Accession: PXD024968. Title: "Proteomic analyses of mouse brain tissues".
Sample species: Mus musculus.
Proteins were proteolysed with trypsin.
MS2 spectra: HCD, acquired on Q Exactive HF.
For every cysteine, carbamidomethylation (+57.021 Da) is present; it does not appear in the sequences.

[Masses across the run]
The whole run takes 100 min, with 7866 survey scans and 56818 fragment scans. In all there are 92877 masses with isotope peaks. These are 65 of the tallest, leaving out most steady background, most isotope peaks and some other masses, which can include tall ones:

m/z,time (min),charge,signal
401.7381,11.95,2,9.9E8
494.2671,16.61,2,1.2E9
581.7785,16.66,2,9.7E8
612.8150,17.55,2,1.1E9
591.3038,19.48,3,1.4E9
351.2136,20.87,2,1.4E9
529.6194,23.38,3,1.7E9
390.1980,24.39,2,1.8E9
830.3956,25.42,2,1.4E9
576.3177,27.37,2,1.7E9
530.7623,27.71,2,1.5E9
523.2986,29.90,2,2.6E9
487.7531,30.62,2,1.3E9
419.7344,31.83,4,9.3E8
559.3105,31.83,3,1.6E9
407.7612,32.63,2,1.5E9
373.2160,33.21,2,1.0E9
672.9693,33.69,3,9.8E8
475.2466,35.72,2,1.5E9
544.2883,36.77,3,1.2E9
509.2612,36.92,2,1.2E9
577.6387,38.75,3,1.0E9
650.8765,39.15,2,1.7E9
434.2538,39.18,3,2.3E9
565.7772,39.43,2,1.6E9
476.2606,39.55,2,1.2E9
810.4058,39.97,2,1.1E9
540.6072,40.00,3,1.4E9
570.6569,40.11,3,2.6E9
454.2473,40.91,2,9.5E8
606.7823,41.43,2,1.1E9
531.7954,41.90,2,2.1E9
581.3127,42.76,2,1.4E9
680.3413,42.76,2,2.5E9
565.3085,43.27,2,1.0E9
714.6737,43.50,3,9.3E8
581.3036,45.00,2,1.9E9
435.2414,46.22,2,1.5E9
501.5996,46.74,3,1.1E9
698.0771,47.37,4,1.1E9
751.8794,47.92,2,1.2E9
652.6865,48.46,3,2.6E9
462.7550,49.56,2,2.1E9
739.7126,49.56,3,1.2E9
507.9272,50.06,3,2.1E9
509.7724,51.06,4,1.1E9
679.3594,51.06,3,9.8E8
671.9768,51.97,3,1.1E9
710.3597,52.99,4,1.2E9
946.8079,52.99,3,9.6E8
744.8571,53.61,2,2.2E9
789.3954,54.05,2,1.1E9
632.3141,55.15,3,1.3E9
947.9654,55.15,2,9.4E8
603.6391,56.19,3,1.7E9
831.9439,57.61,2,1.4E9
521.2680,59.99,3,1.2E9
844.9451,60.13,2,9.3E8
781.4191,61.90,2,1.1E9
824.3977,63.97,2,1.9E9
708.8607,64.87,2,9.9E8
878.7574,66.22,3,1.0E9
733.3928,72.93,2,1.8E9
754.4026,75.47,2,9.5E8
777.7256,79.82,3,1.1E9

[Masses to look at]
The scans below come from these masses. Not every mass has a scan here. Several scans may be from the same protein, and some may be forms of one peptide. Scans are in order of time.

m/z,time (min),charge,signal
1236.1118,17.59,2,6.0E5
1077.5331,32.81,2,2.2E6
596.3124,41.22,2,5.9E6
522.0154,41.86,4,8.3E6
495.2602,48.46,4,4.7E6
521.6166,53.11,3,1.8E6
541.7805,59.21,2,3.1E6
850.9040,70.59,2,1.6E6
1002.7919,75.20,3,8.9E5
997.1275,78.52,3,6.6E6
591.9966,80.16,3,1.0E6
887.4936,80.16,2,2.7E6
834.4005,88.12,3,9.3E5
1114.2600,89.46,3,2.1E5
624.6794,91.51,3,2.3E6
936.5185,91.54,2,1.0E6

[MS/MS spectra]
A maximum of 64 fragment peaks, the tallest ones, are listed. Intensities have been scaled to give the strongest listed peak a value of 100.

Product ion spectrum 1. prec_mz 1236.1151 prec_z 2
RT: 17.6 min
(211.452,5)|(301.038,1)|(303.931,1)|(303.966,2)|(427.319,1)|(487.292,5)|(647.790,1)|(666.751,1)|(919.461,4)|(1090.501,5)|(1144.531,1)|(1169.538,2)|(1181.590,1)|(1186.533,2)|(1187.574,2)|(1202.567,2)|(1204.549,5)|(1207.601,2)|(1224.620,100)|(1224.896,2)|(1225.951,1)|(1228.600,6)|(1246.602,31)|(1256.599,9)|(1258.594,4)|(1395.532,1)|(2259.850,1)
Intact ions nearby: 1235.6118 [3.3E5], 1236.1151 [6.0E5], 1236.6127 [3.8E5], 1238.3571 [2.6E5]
Annotation: no assignments
Hits: none found

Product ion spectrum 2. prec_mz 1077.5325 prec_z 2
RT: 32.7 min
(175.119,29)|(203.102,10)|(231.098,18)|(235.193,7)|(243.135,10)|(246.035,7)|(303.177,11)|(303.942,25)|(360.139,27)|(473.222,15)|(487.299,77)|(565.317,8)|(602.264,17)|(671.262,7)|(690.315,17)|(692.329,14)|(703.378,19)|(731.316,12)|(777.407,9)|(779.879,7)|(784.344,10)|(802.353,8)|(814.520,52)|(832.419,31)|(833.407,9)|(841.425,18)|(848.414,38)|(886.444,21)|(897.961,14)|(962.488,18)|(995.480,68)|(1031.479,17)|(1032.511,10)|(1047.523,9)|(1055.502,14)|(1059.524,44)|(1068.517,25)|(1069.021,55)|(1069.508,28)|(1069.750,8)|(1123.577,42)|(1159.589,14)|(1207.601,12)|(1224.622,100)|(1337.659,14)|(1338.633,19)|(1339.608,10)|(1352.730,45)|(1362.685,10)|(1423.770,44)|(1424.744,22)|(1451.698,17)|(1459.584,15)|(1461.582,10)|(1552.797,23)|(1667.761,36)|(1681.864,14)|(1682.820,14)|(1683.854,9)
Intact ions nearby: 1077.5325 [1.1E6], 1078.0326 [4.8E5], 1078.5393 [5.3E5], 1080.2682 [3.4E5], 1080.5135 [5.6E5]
Annotation: 175.119 y1, 1552.797 y13, 841.425 y14(2+), 897.961 y15(2+), 962.488 y16(2+), 231.098 b2, 360.139 b3, 473.222 b4, 602.264 b5, 832.419 y14-H2O(2+), 203.102 a2, 1068.517 parent-H2O(2+), 1069.021 parent-NH3(2+)
Hits: {"ETELELREQLDM[Oxidation]AGARVR plus a sodium ion in place of a proton (+21.982 Da), site not determined": "40%"}

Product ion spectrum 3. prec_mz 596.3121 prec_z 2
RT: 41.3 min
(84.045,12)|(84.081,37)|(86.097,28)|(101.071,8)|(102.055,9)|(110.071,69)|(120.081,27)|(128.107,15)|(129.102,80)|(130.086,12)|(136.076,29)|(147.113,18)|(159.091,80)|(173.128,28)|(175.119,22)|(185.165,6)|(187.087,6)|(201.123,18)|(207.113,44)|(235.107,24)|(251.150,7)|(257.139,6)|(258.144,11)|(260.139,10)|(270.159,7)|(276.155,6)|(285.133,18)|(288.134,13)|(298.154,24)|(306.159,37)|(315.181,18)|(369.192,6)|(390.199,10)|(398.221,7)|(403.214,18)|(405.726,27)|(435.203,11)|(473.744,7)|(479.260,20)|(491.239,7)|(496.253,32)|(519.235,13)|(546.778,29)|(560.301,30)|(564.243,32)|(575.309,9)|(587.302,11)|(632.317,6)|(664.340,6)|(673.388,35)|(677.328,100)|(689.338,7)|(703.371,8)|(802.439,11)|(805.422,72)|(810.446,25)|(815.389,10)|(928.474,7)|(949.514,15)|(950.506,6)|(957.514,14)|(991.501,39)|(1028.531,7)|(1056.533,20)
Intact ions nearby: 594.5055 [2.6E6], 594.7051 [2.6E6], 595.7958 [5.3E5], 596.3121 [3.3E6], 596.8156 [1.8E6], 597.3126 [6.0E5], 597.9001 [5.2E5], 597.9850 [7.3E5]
Annotation: 147.113 y1, 276.155 y2, 390.199 y3, 560.301 y5, 673.388 y6, 810.446 y7, 405.726 y7(2+), 957.514 y8, 479.260 y8(2+), 235.107 b2, 519.235 b4, 632.317 b5, 689.338 b6, 129.102 y1-H2O, 130.086 y1-NH3, 258.144 y2-H2O, 207.113 a2, 491.239 a4, 587.302 parent-H2O(2+), 398.221 int(FHL), 84.045 imm E-H2O, 84.081 imm K-NH3, 86.097 imm L/I, 102.055 imm E, 110.071 imm H, 120.081 imm F, 136.076 imm Y
Hits: {"AYFHLGINEK": "99%"}
Further peaks fit a co-eluting peptide: VTWKLEEMR [z=2] - 175.119 y1, 201.123 b2, 306.159 y2, 435.203 y3, 564.243 y4, 677.328 y5, 805.422 y6, 991.501 y7

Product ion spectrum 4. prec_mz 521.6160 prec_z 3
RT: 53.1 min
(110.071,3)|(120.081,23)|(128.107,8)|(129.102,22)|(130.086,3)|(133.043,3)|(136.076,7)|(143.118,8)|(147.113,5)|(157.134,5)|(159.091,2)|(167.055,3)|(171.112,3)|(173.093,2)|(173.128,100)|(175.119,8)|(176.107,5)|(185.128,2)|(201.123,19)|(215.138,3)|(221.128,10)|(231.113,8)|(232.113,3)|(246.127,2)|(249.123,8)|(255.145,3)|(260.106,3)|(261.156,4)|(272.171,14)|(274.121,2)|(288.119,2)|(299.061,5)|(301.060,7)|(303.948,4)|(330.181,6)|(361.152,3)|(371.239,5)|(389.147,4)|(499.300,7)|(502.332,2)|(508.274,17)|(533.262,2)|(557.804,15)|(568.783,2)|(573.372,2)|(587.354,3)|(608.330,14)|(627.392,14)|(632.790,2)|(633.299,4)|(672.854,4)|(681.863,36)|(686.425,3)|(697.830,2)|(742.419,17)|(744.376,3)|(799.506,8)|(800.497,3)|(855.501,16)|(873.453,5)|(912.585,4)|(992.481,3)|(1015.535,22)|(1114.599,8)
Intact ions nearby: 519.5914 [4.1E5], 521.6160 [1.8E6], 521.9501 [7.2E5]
Annotation: 175.119 y1, 272.171 y2, 371.239 y3, 499.300 y4, 627.392 y5, 742.419 y6, 855.501 y7, 1015.535 y8, 508.274 y8(2+), 1114.599 y9, 557.804 y9(2+), 608.330 y10(2+), 681.863 y11(2+), 201.123 b2, 255.145 y2-NH3, 672.854 y11-H2O(2+), 330.181 b3-H2O, 173.128 a2, 221.128 int(FT-CO), 231.113 int(FT-H2O), 232.113 int(VC-CO), 246.127 int(CL-CO), 249.123 int(FT), 260.106 int(VC), 274.121 int(CL), 361.152 int(TVC), 389.147 int(CLD), 120.081 imm F, 133.043 imm C(cam)
Hits: {"SIFTVCLDKQVPR": "99%"}

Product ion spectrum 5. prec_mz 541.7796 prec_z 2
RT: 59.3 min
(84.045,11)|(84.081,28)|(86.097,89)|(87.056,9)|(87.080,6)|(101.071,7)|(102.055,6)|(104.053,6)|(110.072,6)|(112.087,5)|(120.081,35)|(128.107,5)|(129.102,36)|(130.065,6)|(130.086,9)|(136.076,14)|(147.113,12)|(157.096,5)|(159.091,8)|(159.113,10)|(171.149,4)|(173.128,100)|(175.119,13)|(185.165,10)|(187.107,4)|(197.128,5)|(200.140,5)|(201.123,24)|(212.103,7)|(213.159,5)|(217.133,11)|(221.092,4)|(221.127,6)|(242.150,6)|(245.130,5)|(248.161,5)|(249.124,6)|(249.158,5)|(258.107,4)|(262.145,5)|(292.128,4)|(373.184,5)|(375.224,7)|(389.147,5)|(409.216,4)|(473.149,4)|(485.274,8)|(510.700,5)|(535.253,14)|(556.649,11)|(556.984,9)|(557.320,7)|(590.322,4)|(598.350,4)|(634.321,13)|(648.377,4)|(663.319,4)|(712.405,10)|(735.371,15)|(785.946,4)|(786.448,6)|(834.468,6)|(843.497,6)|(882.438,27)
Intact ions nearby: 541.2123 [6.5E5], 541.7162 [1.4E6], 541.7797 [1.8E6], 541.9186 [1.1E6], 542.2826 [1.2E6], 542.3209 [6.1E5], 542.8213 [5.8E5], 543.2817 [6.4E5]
Relative to scan 4, the neutral mass is about 480.28 Da lighter. The peaks in common include that scan's b2. Shifted by that mass: scan 4's y5 to 147.113 (y1 here), y7 to 375.224 (y3 here), y8 to 535.253 (y4 here), y9 to 634.321 (y5 here).
Annotation: 147.113 y1, 375.224 y3, 535.253 y4, 634.321 y5, 735.371 y6, 882.438 y7, 201.123 b2, 129.102 y1-H2O, 130.086 y1-NH3, 173.128 a2, 221.127 int(FT-CO), 249.124 int(FT), 389.147 int(CLD), 84.081 imm K-NH3, 86.097 imm L/I, 120.081 imm F
Hits: {"SIFTVCLDK": "99%"}

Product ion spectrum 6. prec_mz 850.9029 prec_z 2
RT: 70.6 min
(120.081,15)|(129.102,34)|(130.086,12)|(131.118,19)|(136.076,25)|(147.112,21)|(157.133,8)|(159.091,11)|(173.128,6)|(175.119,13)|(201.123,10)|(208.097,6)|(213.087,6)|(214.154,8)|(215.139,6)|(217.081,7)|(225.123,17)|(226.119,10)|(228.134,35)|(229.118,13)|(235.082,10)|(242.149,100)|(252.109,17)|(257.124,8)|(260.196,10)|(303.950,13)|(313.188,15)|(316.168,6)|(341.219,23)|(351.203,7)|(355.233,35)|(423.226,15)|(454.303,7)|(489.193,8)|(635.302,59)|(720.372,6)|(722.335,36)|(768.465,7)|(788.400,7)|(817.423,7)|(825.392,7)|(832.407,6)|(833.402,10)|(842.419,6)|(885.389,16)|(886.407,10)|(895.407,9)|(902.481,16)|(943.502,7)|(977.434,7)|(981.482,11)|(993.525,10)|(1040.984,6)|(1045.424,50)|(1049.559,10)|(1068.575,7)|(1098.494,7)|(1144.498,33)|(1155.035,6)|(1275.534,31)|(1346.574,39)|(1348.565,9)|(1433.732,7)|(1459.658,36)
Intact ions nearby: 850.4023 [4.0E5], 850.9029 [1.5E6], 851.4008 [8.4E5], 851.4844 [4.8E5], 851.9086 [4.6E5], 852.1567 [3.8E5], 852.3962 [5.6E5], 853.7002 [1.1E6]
Annotation: 147.112 y1, 423.226 y3, 635.302 y5, 722.335 y6, 885.389 y7, 1045.424 y8, 1144.498 y9, 1275.534 y10, 1346.574 y11, 1459.658 y12, 242.149 b2, 355.233 b3, 129.102 y1-H2O, 130.086 y1-NH3, 225.123 b2-NH3, 214.154 a2, 213.087 int(PD), 313.188 int(QLA), 316.168 int(LAM), 489.193 int(PDFE), 120.081 imm F, 136.076 imm Y
Hits: {"IQLAMVCYSPDFEK": "99%"}

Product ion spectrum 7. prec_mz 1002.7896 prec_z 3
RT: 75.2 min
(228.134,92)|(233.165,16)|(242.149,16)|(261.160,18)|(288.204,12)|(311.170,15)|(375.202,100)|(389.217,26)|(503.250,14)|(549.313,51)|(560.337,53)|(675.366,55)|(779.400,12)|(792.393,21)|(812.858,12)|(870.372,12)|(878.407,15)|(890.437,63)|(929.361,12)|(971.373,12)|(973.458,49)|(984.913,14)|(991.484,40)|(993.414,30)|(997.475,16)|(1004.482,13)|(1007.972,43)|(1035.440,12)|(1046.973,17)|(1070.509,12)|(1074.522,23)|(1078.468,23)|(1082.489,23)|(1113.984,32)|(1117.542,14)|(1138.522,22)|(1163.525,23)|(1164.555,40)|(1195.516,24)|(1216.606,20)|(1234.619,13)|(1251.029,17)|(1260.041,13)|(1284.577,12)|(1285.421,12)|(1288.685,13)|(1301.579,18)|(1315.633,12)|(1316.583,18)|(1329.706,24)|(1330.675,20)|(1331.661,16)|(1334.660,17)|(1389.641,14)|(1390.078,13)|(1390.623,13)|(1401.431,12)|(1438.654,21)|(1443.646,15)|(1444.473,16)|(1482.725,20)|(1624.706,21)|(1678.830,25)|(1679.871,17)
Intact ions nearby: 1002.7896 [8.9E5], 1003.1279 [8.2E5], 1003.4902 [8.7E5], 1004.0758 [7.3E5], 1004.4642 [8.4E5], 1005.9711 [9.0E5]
Annotation: 549.313 y4, 890.437 y7, 991.484 y8, 1138.522 y9, 1301.579 y10, 1438.654 y11, 1624.706 y13, 812.858 y13(2+), 870.372 y14(2+), 1078.468 y18(2+), 1113.984 y19(2+), 1195.516 y20(2+), 228.134 b2, 375.202 b3, 779.400 b6, 1074.522 y9-CH4SO, 1163.525 y20-CH4SO(2+), 1251.029 y21-NH3(2+), 233.165 int(IF-CO), 242.149 int(LQ), 261.160 int(IF), 389.217 int(FLQ)
Hits: {"NIFLQYASTEVDGEHYM[Oxidation]TPEDFVQR selected as M+1": "45%", "NIFLQ[Deamidated]YASTEVDGEHYM[Oxidation]TPEDFVQR": "45%"}

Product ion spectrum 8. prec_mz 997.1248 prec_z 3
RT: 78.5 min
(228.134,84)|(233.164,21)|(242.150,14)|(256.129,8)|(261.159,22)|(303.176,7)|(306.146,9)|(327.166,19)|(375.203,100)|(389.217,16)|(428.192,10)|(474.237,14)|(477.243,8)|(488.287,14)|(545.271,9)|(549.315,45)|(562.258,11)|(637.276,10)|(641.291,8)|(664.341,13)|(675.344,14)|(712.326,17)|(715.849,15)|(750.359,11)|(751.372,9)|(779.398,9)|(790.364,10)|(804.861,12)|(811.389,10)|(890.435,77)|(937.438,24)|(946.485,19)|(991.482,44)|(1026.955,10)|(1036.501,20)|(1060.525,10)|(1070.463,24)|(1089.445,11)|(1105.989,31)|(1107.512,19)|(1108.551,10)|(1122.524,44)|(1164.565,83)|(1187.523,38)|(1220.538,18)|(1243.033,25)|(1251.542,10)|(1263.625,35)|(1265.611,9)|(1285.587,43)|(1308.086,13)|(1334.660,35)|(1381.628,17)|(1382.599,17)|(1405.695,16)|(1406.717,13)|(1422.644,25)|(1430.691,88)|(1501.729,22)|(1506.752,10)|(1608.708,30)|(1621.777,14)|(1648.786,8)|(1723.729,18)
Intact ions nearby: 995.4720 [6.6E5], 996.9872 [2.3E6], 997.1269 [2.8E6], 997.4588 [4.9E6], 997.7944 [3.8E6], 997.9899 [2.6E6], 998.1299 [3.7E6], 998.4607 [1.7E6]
Annotation: 303.176 y2, 549.315 y4, 664.341 y5, 890.435 y7, 991.482 y8, 1122.524 y9, 1285.587 y10, 1422.644 y11, 1608.708 y13, 804.861 y13(2+), 1723.729 y14, 1026.955 y17(2+), 1070.463 y18(2+), 1105.989 y19(2+), 1187.523 y20(2+), 1251.542 y21(2+), 1308.086 y22(2+), 1381.628 y23(2+), 228.134 b2, 375.203 b3, 488.287 b4, 779.398 b6, 1243.033 y21-NH3(2+), 233.164 int(IF-CO), 242.150 int(LQ), 261.159 int(IF), 389.217 int(FLQ)
Hits: {"NIFLQYASTEVDGEHYMTPEDFVQR": "99%"}
Further peaks fit a co-eluting peptide: GTGGVDTAAVGAVFDISNADR [z=2] - 562.258 y5, 675.344 y6, 790.364 y7, 937.438 y8, 1036.501 y9, 1164.565 y11, 1263.625 y12, 1334.660 y13, 1506.752 y15, 1621.777 y16

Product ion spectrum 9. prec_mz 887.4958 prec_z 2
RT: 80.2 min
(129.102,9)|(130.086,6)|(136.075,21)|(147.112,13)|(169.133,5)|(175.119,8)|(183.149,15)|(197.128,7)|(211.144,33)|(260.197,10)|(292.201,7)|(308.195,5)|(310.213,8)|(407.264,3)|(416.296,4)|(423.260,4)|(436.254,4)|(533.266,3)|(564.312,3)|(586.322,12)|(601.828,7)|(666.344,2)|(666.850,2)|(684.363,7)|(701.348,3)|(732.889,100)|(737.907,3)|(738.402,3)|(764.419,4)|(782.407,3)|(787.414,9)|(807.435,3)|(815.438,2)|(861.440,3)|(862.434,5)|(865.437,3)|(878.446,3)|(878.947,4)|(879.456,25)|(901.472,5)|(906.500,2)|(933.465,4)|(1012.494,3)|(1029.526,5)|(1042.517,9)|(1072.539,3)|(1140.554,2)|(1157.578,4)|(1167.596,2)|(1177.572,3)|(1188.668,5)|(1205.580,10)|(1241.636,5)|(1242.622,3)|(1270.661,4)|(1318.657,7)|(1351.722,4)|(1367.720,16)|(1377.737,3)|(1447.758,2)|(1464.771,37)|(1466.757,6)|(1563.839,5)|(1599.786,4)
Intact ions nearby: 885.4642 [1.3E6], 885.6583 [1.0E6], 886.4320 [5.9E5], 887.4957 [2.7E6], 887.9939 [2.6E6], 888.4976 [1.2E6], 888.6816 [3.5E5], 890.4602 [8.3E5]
Annotation: 147.112 y1, 260.197 y2, 423.260 y3, 586.322 y4, 701.348 y5, 901.472 y7, 1029.526 y8, 1157.578 y9, 1270.661 y10, 1367.720 y11, 684.363 y11(2+), 1464.771 y12, 732.889 y12(2+), 1563.839 y13, 211.144 b2, 310.213 b3, 407.264 b4, 1188.668 b11, 1351.722 b12, 129.102 y1-H2O, 130.086 y1-NH3, 1012.494 y8-NH3, 1140.554 y9-NH3, 292.201 b3-H2O, 183.149 a2, 169.133 int(PV-CO), 197.128 int(PV), 308.195 int(PPL), 436.254 int(PPLQ), 564.312 int(PPLQQ), 136.075 imm Y
Hits: {"LPVPPLQQSLDYYLK": "99%"}

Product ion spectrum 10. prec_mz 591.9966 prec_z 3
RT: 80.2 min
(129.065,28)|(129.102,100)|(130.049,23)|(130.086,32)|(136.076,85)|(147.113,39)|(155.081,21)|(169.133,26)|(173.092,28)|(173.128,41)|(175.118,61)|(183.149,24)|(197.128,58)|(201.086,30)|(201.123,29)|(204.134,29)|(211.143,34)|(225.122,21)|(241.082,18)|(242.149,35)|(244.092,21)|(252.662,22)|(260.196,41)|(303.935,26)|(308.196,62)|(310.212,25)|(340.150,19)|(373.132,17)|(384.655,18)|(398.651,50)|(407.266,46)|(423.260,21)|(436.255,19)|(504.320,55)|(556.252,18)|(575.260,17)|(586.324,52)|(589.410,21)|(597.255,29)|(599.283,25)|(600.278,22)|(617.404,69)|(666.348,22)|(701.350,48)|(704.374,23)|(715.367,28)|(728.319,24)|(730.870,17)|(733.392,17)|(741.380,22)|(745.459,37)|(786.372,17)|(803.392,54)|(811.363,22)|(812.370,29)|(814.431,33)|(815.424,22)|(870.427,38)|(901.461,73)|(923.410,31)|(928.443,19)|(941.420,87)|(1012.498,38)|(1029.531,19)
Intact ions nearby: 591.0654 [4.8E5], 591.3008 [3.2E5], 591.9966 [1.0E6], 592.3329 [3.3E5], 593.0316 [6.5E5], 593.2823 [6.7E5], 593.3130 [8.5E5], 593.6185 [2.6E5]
Same neutral mass as scan 9, at another charge and at about the same time. The peaks in common include that scan's b4, y1, y2, y3, y4, y5, y7 and y8.
Annotation: 147.113 y1, 260.196 y2, 423.260 y3, 586.324 y4, 701.350 y5, 814.431 y6, 901.461 y7, 1029.531 y8, 211.143 b2, 310.212 b3, 407.266 b4, 504.320 b5, 617.404 b6, 745.459 b7, 129.102 y1-H2O, 130.086 y1-NH3, 1012.498 y8-NH3, 183.149 a2, 589.410 a6, 308.196 int(PPL), 436.255 int(PPLQ), 136.076 imm Y
Hits: {"LPVPPLQQSLDYYLK": "95%"}

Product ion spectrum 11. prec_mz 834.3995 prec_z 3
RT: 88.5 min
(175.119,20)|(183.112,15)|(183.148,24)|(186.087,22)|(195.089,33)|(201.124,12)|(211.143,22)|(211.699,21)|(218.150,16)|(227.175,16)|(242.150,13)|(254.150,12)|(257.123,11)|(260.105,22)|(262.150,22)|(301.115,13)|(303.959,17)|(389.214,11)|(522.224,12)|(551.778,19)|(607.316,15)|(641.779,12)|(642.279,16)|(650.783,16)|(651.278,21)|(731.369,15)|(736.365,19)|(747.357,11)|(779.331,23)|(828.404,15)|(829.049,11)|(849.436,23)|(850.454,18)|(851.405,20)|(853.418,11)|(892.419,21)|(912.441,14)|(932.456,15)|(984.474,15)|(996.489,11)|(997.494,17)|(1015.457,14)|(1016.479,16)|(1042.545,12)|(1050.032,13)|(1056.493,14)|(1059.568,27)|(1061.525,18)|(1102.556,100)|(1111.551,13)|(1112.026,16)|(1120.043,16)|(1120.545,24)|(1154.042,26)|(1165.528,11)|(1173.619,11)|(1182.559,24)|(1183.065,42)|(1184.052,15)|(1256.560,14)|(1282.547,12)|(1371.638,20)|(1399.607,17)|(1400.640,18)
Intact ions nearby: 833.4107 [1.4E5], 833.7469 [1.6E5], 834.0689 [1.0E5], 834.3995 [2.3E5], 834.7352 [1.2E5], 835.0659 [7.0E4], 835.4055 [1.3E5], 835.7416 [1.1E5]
Annotation: 175.119 y1, 262.150 y2, 522.224 y4, 651.278 y5, 779.331 y6, 892.419 y7, 1102.556 y9, 551.778 y9(2+), 996.489 y16(2+), 1154.042 y18(2+), 1182.559 y19(2+), 195.089 b2, 650.783 b10(2+), 1399.607 b11, 1282.547 b10-H2O, 641.779 b10-H2O(2+), 1371.638 a11, 828.404 parent-H2O(3+), 642.279 b10-H2O(2+) isotope, 1183.065 y19(2+) isotope
Hits: {"HGWEELVYYTVPLIQEMESR, carrying a sodium ion in place of a proton (+21.982 Da) at an undetermined site": "90%"}

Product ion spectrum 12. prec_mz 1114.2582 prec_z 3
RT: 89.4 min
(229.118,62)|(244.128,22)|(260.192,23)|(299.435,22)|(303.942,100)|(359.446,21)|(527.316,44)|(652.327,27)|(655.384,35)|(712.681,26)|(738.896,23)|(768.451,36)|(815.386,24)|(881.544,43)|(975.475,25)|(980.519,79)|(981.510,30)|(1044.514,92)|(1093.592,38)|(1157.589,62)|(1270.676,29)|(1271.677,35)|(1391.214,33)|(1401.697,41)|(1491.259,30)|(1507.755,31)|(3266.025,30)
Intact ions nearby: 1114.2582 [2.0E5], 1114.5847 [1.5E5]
Annotation: no assignments
Hits: unknown

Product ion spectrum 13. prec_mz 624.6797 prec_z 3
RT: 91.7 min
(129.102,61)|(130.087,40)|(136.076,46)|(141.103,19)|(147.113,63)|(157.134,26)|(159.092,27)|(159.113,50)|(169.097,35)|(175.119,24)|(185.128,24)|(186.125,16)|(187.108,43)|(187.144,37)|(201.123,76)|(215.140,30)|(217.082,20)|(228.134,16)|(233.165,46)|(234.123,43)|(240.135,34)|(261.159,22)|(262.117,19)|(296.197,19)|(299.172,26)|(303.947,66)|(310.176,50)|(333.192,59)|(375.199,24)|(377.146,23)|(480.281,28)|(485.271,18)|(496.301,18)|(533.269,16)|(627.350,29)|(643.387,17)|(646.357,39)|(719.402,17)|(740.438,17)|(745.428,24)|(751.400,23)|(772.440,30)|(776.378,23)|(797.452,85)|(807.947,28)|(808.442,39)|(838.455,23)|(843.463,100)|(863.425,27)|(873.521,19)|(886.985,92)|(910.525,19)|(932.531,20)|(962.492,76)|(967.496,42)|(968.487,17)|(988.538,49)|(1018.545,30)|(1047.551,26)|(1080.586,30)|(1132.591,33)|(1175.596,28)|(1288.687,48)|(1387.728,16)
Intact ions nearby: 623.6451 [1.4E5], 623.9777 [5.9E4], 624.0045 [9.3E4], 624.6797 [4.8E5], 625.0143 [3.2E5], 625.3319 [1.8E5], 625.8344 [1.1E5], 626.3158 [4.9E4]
Annotation: 147.113 y1, 310.176 y2, 480.281 y4, 627.350 y5, 740.438 y6, 797.452 y7, 910.525 y8, 1047.551 y9, 1175.596 y10, 1288.687 y11, 751.400 y13(2+), 807.947 y14(2+), 843.463 y15(2+), 886.985 y16(2+), 187.108 b2, 485.271 b5, 962.492 b9, 1132.591 b11, 129.102 y1-H2O, 130.087 y1-NH3, 169.097 b2-H2O, 240.135 b3-H2O, 159.113 a2, 157.134 int(AL-CO), 185.128 int(AL), 228.134 int(LN), 233.165 int(LF-CO), 261.159 int(LF), 299.172 int(ALN), 136.076 imm Y, 808.442 y14(2+) isotope
Hits: {"VSALNVLQDLGLFGLYK and a sodium ion in place of a proton (+21.982 Da), position not fixed by the fragments": "90%"}

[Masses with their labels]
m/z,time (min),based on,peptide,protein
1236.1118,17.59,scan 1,no label,-
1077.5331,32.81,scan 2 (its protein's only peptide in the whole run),"ETELELREQLDM[Oxidation]AGARVR and a sodium ion in place of a proton (+21.982 Da), position not fixed by the fragments (only a guess)","Dctn1, if the peptide is right (rests on one peptide)"
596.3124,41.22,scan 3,AYFHLGINEK,Phkb
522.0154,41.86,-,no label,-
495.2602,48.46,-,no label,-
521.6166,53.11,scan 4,SIFTVCLDKQVPR,Crat
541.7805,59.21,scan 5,SIFTVCLDK,Crat
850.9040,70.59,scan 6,IQLAMVCYSPDFEK,Gstm2
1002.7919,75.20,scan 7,NIFLQYASTEVDGEHYM[Oxidation]TPEDFVQR selected as M+1 (uncertain),Slc25a12
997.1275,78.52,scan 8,NIFLQYASTEVDGEHYMTPEDFVQR,Slc25a12
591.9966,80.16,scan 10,LPVPPLQQSLDYYLK,Crat
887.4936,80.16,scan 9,LPVPPLQQSLDYYLK,Crat
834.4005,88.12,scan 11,"HGWEELVYYTVPLIQEMESR, carrying a sodium ion in place of a proton (+21.982 Da) at an undetermined site",Nipsnap2
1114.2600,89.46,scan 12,no label,-
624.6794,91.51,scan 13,VSALNVLQDLGLFGLYK with a sodium ion in place of a proton (+21.982 Da) (unlocalised),Slc25a12
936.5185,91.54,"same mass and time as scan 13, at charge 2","VSALNVLQDLGLFGLYK, carrying a sodium ion in place of a proton (+21.982 Da) at an undetermined site",Slc25a12

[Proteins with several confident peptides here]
- Scans 4, 5, 9 and 10: 3 peptides of Carnitine O-acetyltransferase (Crat, P47934). These scans cover residues 38-52 and 282-294 of its 626 residues.
- Scans 7, 8 and 13: 2 peptides of Electrogenic aspartate/glutamate antiporter SLC25A12, mitochondrial (Slc25a12, Q8BH59). These scans cover residues 18-42 and 466-482 of its 677 residues.